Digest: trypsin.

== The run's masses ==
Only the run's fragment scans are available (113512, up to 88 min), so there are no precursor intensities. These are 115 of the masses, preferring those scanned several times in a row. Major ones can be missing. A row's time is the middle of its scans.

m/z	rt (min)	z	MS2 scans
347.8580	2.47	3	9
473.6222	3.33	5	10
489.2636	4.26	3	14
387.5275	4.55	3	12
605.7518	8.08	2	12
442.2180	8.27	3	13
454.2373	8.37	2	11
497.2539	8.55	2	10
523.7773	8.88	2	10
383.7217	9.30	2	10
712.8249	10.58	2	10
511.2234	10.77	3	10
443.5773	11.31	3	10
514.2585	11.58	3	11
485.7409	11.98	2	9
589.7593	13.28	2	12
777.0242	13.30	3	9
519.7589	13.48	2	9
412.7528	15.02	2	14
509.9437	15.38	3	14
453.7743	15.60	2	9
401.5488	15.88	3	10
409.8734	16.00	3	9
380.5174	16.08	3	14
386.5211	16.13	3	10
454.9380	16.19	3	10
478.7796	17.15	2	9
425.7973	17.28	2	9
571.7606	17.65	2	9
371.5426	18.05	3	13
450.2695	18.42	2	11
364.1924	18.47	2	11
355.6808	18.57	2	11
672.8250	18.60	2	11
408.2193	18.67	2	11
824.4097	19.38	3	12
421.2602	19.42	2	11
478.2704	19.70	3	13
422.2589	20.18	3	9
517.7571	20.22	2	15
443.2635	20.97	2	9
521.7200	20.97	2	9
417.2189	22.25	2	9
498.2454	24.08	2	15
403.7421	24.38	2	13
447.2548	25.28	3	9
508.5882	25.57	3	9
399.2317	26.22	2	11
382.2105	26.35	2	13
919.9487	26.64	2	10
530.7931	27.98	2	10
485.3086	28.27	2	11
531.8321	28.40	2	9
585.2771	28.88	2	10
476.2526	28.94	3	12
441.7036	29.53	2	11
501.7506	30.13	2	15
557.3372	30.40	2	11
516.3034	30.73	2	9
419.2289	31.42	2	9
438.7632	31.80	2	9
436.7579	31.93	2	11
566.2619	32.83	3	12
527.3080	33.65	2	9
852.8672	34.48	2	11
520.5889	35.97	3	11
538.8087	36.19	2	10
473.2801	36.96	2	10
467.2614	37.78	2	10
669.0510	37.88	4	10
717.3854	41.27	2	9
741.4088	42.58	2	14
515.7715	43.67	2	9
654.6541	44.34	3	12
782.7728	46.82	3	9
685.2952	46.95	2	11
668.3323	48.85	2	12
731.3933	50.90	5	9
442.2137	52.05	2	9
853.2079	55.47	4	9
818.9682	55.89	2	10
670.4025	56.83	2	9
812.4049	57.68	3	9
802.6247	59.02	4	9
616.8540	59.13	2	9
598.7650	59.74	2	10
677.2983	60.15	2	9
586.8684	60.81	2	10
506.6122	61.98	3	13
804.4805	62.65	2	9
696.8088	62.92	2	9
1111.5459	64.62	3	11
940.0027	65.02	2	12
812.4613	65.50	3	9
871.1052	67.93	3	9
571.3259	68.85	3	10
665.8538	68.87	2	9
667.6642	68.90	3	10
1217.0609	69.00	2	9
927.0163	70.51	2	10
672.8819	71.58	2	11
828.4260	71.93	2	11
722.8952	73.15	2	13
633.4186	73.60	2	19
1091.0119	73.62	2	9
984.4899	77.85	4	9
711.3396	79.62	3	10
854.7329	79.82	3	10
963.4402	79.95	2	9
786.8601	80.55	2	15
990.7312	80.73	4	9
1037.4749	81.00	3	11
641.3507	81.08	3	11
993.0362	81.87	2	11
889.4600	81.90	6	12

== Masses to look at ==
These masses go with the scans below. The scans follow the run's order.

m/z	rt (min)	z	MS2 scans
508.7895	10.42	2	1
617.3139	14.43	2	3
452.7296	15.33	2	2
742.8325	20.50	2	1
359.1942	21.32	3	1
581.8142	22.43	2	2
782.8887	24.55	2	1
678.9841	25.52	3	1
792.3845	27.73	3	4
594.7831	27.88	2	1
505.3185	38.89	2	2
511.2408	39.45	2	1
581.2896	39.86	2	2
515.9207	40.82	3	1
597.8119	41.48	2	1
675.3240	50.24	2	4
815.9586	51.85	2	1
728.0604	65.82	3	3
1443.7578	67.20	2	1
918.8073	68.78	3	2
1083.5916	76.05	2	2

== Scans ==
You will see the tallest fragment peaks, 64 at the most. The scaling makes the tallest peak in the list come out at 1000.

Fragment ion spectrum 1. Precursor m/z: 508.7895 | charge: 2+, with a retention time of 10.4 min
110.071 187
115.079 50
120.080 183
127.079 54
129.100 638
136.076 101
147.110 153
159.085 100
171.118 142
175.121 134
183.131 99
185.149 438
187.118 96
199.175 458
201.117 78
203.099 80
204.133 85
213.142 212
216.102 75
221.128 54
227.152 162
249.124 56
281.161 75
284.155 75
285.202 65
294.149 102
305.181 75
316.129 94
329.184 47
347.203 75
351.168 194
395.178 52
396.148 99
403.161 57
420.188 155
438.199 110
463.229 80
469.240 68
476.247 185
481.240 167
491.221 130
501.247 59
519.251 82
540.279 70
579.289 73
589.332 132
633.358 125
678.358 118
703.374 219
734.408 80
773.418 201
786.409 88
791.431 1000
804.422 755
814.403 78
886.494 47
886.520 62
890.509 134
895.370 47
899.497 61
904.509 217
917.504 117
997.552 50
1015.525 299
Match: VLTNIETAR (prob. 0.99)
Ion assignments: 804.422 = y7+; 703.374 = y6+; 476.247 = y4+; 175.121 = y1+; 589.332 = y5+; 917.504 = y8+; 786.409 = y7-H2O+; 347.203 = y3+; 899.497 = y8-H2O+

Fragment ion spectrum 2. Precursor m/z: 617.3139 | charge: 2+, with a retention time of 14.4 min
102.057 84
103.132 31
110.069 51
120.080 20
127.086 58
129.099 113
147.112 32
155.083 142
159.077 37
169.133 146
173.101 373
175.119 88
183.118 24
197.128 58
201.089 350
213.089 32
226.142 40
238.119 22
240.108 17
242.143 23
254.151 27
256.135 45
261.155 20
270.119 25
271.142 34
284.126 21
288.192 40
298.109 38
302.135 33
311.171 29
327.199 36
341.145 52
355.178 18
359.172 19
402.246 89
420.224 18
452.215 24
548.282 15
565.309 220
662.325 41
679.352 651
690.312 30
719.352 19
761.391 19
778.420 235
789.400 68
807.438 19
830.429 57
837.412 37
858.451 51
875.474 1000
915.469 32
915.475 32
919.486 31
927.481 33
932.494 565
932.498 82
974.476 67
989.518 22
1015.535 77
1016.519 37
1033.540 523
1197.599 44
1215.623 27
Match: AETGPVNYNLR (prob. 0.99)
Ion assignments: 875.474 = y7+; 679.352 = y5+; 932.494 = y8+; 1033.540 = y9+; 201.089 = b2+; 778.420 = y6+; 565.309 = y4+; 169.133 = PV-CO internal; 155.083 = GP internal; 402.246 = y3+; 175.119 = y1+; 1015.535 = y9-H2O+; 127.086 = GP-CO internal; 197.128 = PV internal; 341.145 = b4-H2O+; 858.451 = y7-NH3+; 662.325 = y5-NH3+; 159.077 = TG internal; 1016.519 = y9-NH3+; 302.135 = b3+; 915.469 = y8-NH3+; 311.171 = PVN internal; 254.151 = GPV internal; 284.126 = b3-H2O+; 761.391 = y6-NH3+; 548.282 = y4-NH3+

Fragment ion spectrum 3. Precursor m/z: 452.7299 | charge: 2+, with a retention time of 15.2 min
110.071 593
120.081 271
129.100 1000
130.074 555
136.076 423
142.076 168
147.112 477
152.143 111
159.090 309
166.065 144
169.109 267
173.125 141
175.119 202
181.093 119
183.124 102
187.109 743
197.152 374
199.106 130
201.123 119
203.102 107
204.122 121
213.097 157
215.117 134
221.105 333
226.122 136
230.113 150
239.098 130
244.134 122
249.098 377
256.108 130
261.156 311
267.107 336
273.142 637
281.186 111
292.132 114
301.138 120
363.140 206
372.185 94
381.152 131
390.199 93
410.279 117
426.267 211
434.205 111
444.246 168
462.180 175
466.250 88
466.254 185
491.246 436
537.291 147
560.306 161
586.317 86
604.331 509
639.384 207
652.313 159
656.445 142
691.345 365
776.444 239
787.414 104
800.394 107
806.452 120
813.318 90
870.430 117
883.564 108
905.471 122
Match: NWLTENK (prob. 0.99)
Ion assignments: 604.331 = y5+; 147.112 = y1+; 491.246 = y4+; 261.156 = y2+; 159.090 = immonium W; 372.185 = y3-H2O+; 390.199 = y3+; 586.317 = y5-H2O+

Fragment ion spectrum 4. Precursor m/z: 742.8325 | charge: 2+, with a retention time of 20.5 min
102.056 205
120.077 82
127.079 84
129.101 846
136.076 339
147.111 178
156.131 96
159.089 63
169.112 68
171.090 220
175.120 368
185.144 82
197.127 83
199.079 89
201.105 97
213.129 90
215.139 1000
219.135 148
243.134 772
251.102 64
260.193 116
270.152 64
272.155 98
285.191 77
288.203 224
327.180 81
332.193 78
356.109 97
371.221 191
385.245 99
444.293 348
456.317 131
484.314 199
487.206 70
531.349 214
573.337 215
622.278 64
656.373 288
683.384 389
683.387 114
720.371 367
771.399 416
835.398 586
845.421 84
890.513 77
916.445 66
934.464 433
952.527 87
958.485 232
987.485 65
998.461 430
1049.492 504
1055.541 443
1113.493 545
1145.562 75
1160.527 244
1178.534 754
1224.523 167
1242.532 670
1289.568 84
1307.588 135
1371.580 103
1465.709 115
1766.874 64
Match: LEEDYDM(+15.99)EGVLR (prob. 0.99)
Ion assignments: 215.139 = a2+; 243.134 = b2+; 1178.534 = y10-CH4SO+; 1242.532 = y10+; 835.398 = y7+; 1113.493 = y9+; 1049.492 = y9-CH4SO+; 934.464 = y8-CH4SO+; 998.461 = y8+; 771.399 = y7-CH4SO+; 175.120 = y1+; 720.371 = y6+; 444.293 = y4+; 136.076 = immonium Y; 656.373 = y6-CH4SO+; 288.203 = y2+; 573.337 = y5+; 102.056 = immonium E; 1224.523 = y10-H2O+; 1371.580 = y11+; 487.206 = b4+

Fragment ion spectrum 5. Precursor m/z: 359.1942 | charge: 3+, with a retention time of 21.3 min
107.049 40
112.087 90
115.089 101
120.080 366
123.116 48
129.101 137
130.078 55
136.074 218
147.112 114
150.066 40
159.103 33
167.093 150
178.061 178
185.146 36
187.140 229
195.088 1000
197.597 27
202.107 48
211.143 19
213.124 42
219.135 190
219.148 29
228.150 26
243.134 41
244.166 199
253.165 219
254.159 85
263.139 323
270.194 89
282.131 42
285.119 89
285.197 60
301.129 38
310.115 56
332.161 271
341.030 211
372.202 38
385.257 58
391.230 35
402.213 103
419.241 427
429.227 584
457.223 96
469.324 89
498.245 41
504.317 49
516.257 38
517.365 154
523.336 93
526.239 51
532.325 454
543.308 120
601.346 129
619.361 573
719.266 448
Match: GHYVSLRPF (prob. 0.99)
Ion assignments: 195.088 = b2+; 429.227 = a4+; 619.361 = y5+; 532.325 = y4+; 419.241 = y3+; 120.080 = immonium F; 263.139 = y2+; 136.074 = immonium Y; 167.093 = a2+; 601.346 = y5-H2O+; 402.213 = y3-NH3+; 457.223 = b4+; 112.087 = immonium R-NH3; 270.194 = LR internal; 526.239 = b5-H2O+; 301.129 = HY internal

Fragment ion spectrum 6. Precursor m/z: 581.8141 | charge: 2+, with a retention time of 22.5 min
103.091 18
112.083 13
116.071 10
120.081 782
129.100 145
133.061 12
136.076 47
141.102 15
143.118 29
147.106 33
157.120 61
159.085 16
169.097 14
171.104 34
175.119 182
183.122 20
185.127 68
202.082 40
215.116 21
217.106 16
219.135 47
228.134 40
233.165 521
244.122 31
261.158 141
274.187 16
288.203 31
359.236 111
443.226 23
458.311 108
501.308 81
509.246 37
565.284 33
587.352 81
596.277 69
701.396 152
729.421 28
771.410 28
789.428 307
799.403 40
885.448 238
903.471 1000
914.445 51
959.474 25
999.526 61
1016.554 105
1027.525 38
Match: FLNSNEVAIR (prob. 0.99)
Ion assignments: 120.081 = immonium F; 233.165 = a2+; 885.448 = y8-NH3+; 175.119 = y1+; 701.396 = y6+; 261.158 = b2+; 359.236 = y3+; 458.311 = y4+; 587.352 = y5+; 185.127 = AI internal; 202.082 = NS internal; 228.134 = LN internal; 288.203 = y2+; 443.226 = y8-NH3++

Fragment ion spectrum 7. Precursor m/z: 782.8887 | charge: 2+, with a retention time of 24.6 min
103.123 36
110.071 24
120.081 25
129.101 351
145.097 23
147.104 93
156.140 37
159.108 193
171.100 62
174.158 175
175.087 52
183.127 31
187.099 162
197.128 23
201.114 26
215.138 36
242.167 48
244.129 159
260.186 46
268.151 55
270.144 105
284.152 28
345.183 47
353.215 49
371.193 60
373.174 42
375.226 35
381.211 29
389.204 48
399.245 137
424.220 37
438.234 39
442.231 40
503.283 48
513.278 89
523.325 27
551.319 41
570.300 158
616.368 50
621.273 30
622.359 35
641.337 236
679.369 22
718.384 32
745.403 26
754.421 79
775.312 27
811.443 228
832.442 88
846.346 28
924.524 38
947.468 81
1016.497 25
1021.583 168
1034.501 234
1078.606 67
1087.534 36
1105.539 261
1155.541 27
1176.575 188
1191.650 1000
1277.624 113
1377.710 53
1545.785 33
Match: SSLTAASDSELQDIK (prob. 0.99)
Ion assignments: 129.101 = y1-H2O+; 1105.539 = y10+; 1034.501 = y9+; 1176.575 = y11+; 244.129 = TAA internal; 1277.624 = y12+; 270.144 = b3-H2O+; 832.442 = y7+; 947.468 = y8+; 371.193 = b4-H2O+; 616.368 = y5+; 389.204 = b4+; 503.283 = y4+; 442.231 = b5-H2O+; 1087.534 = y10-H2O+; 375.226 = y3+; 745.403 = y6+; 1016.497 = y9-H2O+

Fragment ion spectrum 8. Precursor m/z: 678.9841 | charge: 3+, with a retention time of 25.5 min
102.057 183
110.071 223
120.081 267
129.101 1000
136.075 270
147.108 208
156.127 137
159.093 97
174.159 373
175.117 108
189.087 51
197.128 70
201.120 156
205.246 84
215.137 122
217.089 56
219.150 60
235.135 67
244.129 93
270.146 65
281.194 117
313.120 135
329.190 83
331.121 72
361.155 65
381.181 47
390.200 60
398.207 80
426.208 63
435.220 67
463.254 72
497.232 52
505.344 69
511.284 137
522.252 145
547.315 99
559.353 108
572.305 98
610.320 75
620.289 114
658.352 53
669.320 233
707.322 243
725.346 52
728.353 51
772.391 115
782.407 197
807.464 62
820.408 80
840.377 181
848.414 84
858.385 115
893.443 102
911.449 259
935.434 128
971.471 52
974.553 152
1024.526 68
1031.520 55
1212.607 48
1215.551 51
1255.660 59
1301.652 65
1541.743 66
Match: EAGKEIDDLEDLSTENEK (prob. 0.90)
Ion assignments: 707.322 = y6+; 102.057 = a1+; 840.377 = b8-H2O+; 935.434 = y8+; 858.385 = b8+; 620.289 = y5+; 820.408 = y7+; 610.320 = b6-H2O+; 390.200 = y3+; 497.232 = b5-H2O+; 725.346 = b7-H2O+; 971.471 = b9+; 1215.551 = b11+
Further peaks fit a co-eluting peptide: ESNIELFSSNSK [z=2] - 435.220 = y4+; 522.252 = y5+; 669.320 = y6+; 782.407 = y7+; 911.449 = y8+

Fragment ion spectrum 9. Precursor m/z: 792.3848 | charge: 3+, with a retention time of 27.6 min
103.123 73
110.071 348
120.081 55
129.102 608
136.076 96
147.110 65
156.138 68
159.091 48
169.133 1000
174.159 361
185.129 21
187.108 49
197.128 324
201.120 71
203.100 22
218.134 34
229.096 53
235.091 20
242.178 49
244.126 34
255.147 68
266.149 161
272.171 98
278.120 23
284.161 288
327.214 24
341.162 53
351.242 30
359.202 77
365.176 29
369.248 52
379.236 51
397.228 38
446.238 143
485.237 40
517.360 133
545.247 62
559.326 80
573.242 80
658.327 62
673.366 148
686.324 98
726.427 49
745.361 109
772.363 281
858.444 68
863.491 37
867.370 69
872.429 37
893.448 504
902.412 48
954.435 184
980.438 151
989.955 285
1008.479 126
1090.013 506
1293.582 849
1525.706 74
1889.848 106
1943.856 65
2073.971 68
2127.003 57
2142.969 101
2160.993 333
Match: PVSIASYNHLGNNDGYNLSSPR (prob. 0.98)
Ion assignments: 169.133 = a2+; 1293.582 = y12+; 1090.013 = y20++; 893.448 = y8+; 110.071 = immonium H; 2160.993 = y20-H2O+; 197.128 = b2+; 284.161 = b3+; 989.955 = y18++; 772.363 = y14++; 954.435 = y17++; 266.149 = b3-H2O+; 673.366 = y6+; 446.238 = y4+; 1008.479 = y9+; 1889.848 = y17-H2O+; 272.171 = y2+; 136.076 = immonium Y; 559.326 = y5+; 359.202 = y3+; 1525.706 = y14-H2O+; 255.147 = y2-NH3+; 2073.971 = y19-H2O+; 379.236 = b4-H2O+; 187.108 = VS internal; 902.412 = y16-NH3++; 485.237 = b9++; 185.129 = IA internal

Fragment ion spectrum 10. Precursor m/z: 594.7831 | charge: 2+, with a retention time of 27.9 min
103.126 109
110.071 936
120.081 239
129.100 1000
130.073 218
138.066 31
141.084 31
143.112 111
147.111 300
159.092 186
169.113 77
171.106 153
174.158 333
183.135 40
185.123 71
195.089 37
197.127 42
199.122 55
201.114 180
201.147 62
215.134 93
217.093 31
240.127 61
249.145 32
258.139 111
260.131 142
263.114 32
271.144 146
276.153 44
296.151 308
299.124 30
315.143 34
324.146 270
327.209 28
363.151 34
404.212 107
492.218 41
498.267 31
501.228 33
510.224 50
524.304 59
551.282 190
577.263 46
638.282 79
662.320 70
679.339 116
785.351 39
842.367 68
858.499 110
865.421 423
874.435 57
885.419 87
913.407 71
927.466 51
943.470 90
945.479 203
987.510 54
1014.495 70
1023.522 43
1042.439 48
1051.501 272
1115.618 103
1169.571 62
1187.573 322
Match: HWWQFGAEK (prob. 0.99)
Ion assignments: 129.100 = y1-H2O+; 110.071 = immonium H; 865.421 = y7+; 296.151 = a2+; 147.111 = y1+; 1051.501 = y8+; 324.146 = b2+; 120.081 = immonium F; 551.282 = y5+; 159.092 = immonium W; 679.339 = y6+; 404.212 = y4+; 885.419 = a7+; 638.282 = b4+; 913.407 = b7+; 662.320 = y6-NH3+; 842.367 = b6+; 510.224 = b3+; 1042.439 = b8+; 276.153 = y2+; 492.218 = b3-H2O+; 785.351 = b5+; 315.143 = WQ internal

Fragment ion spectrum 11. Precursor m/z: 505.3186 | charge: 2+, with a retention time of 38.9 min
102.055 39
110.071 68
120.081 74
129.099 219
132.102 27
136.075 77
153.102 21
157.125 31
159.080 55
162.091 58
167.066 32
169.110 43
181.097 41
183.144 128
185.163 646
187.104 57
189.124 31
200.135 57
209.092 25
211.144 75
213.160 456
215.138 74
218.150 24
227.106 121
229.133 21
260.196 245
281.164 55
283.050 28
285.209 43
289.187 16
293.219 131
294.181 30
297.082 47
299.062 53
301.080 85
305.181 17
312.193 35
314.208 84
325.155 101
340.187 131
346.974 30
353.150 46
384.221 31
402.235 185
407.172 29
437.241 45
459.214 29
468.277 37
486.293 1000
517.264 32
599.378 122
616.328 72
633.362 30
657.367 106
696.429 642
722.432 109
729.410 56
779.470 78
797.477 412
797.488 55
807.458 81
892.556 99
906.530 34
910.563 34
Match: VLTPIPELK (prob. 0.99)
Ion assignments: 486.293 = y4+; 185.163 = a2+; 696.429 = y6+; 213.160 = b2+; 797.477 = y7+; 260.196 = y2+; 340.187 = IPE internal; 599.378 = y5+; 892.556 = y8-H2O+; 314.208 = b3+; 779.470 = y7-H2O+; 211.144 = PI internal; 215.138 = LT internal; 437.241 = PIPE internal; 102.055 = immonium E; 468.277 = y4-H2O+; 312.193 = LTP internal; 910.563 = y8+; 294.181 = LTP-H2O internal

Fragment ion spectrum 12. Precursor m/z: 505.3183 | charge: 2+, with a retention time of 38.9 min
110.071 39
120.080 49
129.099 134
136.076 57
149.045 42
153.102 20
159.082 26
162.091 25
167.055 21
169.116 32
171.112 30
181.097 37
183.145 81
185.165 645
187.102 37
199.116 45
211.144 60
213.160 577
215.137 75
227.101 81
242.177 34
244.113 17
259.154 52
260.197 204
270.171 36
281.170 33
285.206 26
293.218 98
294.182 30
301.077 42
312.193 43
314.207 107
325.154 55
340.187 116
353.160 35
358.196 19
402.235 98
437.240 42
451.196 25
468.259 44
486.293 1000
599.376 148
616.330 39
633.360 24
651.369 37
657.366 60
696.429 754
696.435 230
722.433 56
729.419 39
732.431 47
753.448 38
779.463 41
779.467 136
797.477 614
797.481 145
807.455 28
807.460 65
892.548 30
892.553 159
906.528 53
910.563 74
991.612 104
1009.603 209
Same precursor as scan 11 and at about the same time. The peaks in common include scan 11's b2+, b3+, y2+, y4+, y5+, y6+, y7+ and y8+.
Match: VLTPIPELK (prob. 0.99)
Ion assignments: 486.293 = y4+; 696.429 = y6+; 185.165 = a2+; 797.477 = y7+; 213.160 = b2+; 260.197 = y2+; 599.376 = y5+; 779.467 = y7-H2O+; 340.187 = IPE internal; 314.207 = b3+; 227.101 = PE internal; 215.137 = LT internal; 910.563 = y8+; 211.144 = PI internal; 732.431 = b7-H2O+; 312.193 = LTP internal; 437.240 = PIPE internal; 294.182 = LTP-H2O internal; 892.548 = y8-H2O+

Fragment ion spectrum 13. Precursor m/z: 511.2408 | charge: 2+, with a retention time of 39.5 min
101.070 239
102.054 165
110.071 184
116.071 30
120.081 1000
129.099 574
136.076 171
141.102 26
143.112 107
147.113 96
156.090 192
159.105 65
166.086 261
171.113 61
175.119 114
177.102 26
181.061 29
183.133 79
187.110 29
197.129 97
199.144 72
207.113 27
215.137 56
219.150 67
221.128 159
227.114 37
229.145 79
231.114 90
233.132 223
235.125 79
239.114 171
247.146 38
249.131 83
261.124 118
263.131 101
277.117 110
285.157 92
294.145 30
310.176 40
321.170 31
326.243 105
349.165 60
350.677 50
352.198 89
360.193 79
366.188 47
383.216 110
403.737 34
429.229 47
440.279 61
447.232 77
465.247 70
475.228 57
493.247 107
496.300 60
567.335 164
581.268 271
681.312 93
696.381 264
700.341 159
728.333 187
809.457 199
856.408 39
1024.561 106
Match: THIGDGFQF (prob. 0.98)
Ion assignments: 120.081 = immonium F; 581.268 = b6+; 166.086 = y1+; 101.070 = immonium Q; 728.333 = b7+; 110.071 = immonium H; 239.114 = b2+; 700.341 = a7+; 277.117 = y2-NH3+; 352.198 = b3+; 294.145 = y2+

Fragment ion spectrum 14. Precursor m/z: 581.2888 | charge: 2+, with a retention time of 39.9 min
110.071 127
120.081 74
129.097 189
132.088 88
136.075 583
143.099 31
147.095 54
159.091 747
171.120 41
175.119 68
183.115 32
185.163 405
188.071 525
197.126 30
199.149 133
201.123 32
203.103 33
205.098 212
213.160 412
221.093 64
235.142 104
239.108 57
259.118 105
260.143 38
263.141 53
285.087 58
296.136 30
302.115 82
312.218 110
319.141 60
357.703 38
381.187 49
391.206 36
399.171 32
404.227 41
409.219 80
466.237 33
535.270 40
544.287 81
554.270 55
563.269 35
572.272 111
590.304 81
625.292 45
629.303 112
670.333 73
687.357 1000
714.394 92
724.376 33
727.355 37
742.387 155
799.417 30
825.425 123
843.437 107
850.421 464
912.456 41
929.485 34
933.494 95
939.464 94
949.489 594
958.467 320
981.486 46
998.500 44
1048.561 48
Match: YGITHGLTNW (prob. 0.99)
Ion assignments: 159.091 = immonium W; 136.075 = immonium Y; 205.098 = y1+; 742.387 = b7+; 110.071 = immonium H; 825.425 = b8-H2O+; 629.303 = b6+; 572.272 = b5+; 843.437 = b8+; 939.464 = b9-H2O+; 714.394 = a7+; 302.115 = y2-NH3+; 544.287 = a5+; 590.304 = y5+; 409.219 = GITH internal; 221.093 = b2+; 319.141 = y2+; 554.270 = b5-H2O+; 981.486 = y9-NH3+; 998.500 = y9+; 727.355 = y6+; 724.376 = b7-H2O+; 296.136 = THG internal

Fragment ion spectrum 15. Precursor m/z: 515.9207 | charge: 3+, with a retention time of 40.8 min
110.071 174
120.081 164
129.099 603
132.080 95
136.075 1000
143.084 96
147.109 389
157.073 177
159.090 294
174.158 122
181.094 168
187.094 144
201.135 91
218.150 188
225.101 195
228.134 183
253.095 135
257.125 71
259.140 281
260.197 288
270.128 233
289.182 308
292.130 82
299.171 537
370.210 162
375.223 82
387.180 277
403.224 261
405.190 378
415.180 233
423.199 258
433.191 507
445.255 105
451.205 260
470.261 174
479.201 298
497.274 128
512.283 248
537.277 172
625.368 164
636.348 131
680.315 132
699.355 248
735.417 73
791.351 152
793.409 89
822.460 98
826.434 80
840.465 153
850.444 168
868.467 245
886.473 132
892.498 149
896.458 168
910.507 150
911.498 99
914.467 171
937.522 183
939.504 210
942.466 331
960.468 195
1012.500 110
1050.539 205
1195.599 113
Match: EWYQGAWIHDIK (prob. 0.99)
Ion assignments: 136.075 = immonium Y; 159.090 = immonium W; 260.197 = y2+; 512.283 = y4+; 939.504 = y8+; 1050.539 = y9-NH3+; 110.071 = immonium H; 470.261 = y8++; 625.368 = y5+; 375.223 = y3+; 257.125 = QGA internal
Further peaks fit a co-eluting peptide: SHVNVVVIGHVDSGK [z=3] - 537.277 = b5+; 636.348 = b6+; 735.417 = b7+; 911.498 = y9+

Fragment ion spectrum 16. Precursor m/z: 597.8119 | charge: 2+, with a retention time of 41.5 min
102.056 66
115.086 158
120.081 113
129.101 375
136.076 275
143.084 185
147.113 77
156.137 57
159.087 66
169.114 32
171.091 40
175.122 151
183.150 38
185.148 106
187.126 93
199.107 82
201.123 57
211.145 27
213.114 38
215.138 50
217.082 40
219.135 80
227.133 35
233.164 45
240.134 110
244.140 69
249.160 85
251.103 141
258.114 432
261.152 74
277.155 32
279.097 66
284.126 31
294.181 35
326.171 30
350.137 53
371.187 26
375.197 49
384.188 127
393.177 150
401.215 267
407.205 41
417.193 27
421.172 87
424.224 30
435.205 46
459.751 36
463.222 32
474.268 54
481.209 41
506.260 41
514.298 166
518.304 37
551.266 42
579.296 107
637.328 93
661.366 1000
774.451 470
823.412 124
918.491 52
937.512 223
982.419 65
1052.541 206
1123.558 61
Match: AADYIFIPER (prob. 0.99)
Ion assignments: 661.366 = y5+; 774.451 = y6+; 136.076 = immonium Y; 401.215 = y3+; 937.512 = y7+; 1052.541 = y8+; 143.084 = b2+; 514.298 = y4+; 115.086 = a2+; 175.122 = y1+; 393.177 = a4+; 251.103 = DY-CO internal; 384.188 = y3-NH3+; 120.081 = immonium F; 421.172 = b4+; 249.160 = YI-CO internal; 102.056 = immonium E; 279.097 = DY internal; 350.137 = ADY internal; 183.150 = IP-CO internal; 277.155 = YI internal; 463.222 = ADYI internal; 424.224 = YIF internal; 211.145 = IP internal

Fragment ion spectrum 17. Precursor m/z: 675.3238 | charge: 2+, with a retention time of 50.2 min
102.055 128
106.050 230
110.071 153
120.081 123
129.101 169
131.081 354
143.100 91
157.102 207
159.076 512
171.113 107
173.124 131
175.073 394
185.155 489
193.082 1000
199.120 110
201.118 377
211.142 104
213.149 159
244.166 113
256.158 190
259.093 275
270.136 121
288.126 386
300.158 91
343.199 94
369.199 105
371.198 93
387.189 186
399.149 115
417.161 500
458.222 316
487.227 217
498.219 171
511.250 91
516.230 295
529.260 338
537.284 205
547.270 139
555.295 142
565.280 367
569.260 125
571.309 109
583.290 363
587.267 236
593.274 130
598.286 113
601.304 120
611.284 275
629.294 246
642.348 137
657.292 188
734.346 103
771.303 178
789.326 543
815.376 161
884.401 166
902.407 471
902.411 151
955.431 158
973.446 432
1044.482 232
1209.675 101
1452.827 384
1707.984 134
Match: SAEEVASDIAALSS (prob. 0.99)
Ion assignments: 193.082 = y2+; 789.326 = b8+; 159.076 = b2+; 417.161 = b4+; 973.446 = b10+; 175.073 = y2-H2O+; 131.081 = a2+; 516.230 = b5+; 587.267 = b6+; 1044.482 = b11+; 106.050 = y1+; 387.189 = EVAS internal; 498.219 = b5-H2O+; 884.401 = b9-H2O+; 955.431 = b10-H2O+; 902.411 = b9+; 102.055 = immonium E; 569.260 = b6-H2O+; 399.149 = b4-H2O+; 343.199 = AALS internal

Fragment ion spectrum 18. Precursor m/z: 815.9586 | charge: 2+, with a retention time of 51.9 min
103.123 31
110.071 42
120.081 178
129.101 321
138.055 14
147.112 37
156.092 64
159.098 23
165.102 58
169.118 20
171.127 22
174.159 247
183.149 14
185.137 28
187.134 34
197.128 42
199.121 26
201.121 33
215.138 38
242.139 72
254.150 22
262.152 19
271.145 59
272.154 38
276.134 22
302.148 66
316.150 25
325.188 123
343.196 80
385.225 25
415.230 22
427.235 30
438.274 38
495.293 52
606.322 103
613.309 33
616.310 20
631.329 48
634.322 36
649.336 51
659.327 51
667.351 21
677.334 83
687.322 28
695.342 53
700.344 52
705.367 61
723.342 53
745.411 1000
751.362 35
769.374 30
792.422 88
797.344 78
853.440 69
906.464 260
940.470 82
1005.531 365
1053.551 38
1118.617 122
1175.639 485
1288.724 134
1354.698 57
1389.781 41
Match: GALTLGIVNSVGSSISR (prob. 0.99)
Ion assignments: 1175.639 = y12+; 1005.531 = y10+; 906.464 = y9+; 1288.724 = y13+; 325.188 = b4-H2O+; 1118.617 = y11+; 606.322 = y6+; 792.422 = y8+; 343.196 = b4+; 495.293 = b6-H2O+; 1389.781 = y14+; 438.274 = b5-H2O+; 262.152 = y2+

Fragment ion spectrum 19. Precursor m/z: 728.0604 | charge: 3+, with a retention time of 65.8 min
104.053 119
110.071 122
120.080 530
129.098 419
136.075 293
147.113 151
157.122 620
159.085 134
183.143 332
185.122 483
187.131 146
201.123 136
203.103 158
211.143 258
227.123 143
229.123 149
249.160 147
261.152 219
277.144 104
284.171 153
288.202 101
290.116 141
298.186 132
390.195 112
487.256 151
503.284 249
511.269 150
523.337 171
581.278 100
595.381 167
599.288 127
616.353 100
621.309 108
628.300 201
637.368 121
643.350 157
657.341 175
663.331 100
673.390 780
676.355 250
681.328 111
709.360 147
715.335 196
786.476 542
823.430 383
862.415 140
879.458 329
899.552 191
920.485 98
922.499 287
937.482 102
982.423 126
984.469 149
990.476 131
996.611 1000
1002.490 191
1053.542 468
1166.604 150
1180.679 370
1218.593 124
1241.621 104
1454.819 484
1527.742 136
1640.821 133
Match: AILEM(+15.99)TPETPSPLIGILENK (prob. 0.90)
Ion assignments: 996.611 = y9+; 673.390 = y6+; 786.476 = y7+; 1180.679 = y11+; 503.284 = y4+; 261.152 = y2+; 1002.490 = b9+; 899.552 = y8+; 147.113 = y1+; 984.469 = b9-H2O+; 104.053 = immonium M; 390.195 = y3+

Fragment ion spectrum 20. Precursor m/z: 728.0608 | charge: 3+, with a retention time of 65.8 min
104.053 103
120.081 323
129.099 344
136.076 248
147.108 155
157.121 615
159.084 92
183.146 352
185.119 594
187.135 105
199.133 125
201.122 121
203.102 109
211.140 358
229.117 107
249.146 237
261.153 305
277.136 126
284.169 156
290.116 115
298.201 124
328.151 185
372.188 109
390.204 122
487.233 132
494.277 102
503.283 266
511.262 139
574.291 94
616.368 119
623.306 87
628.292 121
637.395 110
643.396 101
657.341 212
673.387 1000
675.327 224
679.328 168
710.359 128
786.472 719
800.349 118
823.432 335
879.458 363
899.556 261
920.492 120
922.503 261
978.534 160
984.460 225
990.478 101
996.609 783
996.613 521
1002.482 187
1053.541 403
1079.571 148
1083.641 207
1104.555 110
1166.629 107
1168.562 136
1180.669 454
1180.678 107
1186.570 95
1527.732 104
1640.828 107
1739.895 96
The same precursor as scan 19 and at about the same time. Shared peaks include that scan's b9+, y2+, y4+, y6+, y7+, y8+ and y9+.
Match: AILEM(+15.99)TPETPSPLIGILENK (prob. 0.99)
Ion assignments: 673.387 = y6+; 996.609 = y9+; 786.472 = y7+; 261.153 = y2+; 503.283 = y4+; 899.556 = y8+; 1083.641 = y10+; 1002.482 = b9+; 328.151 = TPE internal; 1168.562 = b11-H2O+; 616.368 = y5+; 372.188 = y3-H2O+; 104.053 = immonium M; 1186.570 = b11+; 574.291 = b5+

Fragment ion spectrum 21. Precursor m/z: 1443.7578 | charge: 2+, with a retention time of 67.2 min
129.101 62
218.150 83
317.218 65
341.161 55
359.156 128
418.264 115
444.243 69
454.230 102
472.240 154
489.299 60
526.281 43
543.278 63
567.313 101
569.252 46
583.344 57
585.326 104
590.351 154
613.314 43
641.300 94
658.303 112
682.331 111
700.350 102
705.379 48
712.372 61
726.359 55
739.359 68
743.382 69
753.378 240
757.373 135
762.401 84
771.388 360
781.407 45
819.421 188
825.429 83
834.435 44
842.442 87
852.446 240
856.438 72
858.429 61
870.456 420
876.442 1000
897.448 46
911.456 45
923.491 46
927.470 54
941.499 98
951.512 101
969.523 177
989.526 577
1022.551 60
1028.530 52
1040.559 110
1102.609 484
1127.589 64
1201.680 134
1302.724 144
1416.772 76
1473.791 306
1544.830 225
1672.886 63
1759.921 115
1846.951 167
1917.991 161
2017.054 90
Match: GTEALLDAVVASSQAGNTVIIGGGDTATVAK (prob. 0.99)
Ion assignments: 876.442 = y10+; 989.526 = y11+; 1102.609 = y12+; 870.456 = b9+; 771.388 = b8+; 1473.791 = y16+; 753.378 = b8-H2O+; 852.446 = b9-H2O+; 1544.830 = y17+; 819.421 = y9+; 969.523 = b10+; 1846.951 = y20+; 1917.991 = y21+; 472.240 = b5+; 590.351 = y6+; 1302.724 = y14+; 1201.680 = y13+; 359.156 = b4+; 418.264 = y4+; 1759.921 = y19+; 1040.559 = b11+; 585.326 = b6+; 700.350 = b7+; 454.230 = b5-H2O+; 951.512 = b10-H2O+; 567.313 = b6-H2O+; 2017.054 = y22+; 762.401 = y8+; 218.150 = y2+; 1416.772 = y15+; 444.243 = a5+; 317.218 = y3+; 1127.589 = b12+; 1672.886 = y18+; 129.101 = y1-H2O+; 858.429 = y10-H2O+; 1022.551 = b11-H2O+; 489.299 = y5+; 705.379 = y7+

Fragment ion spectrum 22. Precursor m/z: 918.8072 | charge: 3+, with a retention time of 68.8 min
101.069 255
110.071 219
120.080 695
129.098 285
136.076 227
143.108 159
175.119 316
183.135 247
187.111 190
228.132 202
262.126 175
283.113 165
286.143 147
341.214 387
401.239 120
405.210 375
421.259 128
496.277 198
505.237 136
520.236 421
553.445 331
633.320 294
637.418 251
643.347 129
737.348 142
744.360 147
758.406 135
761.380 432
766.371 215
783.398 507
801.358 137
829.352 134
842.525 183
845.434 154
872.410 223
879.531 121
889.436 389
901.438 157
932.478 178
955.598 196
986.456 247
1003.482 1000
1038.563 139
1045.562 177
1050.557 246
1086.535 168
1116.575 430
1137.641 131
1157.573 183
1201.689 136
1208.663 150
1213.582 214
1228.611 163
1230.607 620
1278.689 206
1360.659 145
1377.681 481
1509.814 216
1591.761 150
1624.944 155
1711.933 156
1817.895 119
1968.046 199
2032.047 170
Match: IVQVNDNPIGIDVFNLNQQIDTER (prob. 0.99)
Ion assignments: 1003.482 = y8+; 120.080 = immonium F; 1230.607 = y10+; 783.398 = b7+; 1377.681 = y11+; 761.380 = y6+; 1116.575 = y9+; 520.236 = y4+; 889.436 = y7+; 341.214 = b3+; 405.210 = y3+; 175.119 = y1+; 633.320 = y5+; 986.456 = y8-NH3+; 1050.557 = b10+; 872.410 = y7-NH3+; 766.371 = b7-NH3+; 1213.582 = y10-NH3+; 228.132 = VQ internal; 496.277 = PIGID internal; 1591.761 = y13+; 744.360 = y6-NH3+; 1360.659 = y11-NH3+

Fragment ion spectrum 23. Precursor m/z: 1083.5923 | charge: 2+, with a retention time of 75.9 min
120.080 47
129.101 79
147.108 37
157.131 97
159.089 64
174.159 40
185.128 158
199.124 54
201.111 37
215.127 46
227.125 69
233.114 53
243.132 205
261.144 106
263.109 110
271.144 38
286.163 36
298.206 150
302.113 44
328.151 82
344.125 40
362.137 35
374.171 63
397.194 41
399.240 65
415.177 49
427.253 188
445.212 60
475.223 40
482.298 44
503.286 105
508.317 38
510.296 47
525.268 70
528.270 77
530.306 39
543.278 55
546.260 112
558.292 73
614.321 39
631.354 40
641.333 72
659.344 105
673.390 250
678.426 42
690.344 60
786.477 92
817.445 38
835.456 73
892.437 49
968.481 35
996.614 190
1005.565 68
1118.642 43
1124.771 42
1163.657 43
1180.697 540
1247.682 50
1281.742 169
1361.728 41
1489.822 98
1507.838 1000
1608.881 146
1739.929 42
Compared with scan 19, this peptide measures about 15.99 Da lighter. Recurring here: that scan's y4+, y6+, y7+, y9+ and y11+.
Match: AILEMTPETPSPLIGILENK (prob. 0.99)
Ion assignments: 1507.838 = y14+; 1180.697 = y11+; 673.390 = y6+; 996.614 = y9+; 427.253 = b4+; 1281.742 = y12+; 185.128 = b2+; 1608.881 = y15+; 503.286 = y4+; 659.344 = b6+; 1489.822 = y14-H2O+; 157.131 = a2+; 786.477 = y7+; 328.151 = TPE internal; 129.101 = y1-H2O+; 558.292 = b5+; 641.333 = b6-H2O+; 1163.657 = y11-NH3+; 1739.929 = y16+; 475.223 = LEMT internal; 344.125 = EMT-H2O internal; 508.317 = PSPLI internal; 362.137 = EMT internal; 968.481 = b9-H2O+

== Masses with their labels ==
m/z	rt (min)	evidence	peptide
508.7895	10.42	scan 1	VLTNIETAR
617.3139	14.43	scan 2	AETGPVNYNLR
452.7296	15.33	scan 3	NWLTENK
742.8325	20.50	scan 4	LEEDYDM(+15.99)EGVLR
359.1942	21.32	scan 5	GHYVSLRPF
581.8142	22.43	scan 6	FLNSNEVAIR
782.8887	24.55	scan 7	SSLTAASDSELQDIK
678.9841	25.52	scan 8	EAGKEIDDLEDLSTENEK
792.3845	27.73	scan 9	PVSIASYNHLGNNDGYNLSSPR
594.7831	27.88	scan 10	HWWQFGAEK
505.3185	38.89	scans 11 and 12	VLTPIPELK
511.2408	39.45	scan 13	THIGDGFQF
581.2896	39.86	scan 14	YGITHGLTNW
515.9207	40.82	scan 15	EWYQGAWIHDIK
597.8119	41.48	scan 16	AADYIFIPER
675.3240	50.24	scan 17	SAEEVASDIAALSS
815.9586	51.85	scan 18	GALTLGIVNSVGSSISR
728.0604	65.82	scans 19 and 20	AILEM(+15.99)TPETPSPLIGILENK
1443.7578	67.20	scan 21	GTEALLDAVVASSQAGNTVIIGGGDTATVAK
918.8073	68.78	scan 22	IVQVNDNPIGIDVFNLNQQIDTER
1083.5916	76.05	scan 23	AILEMTPETPSPLIGILENK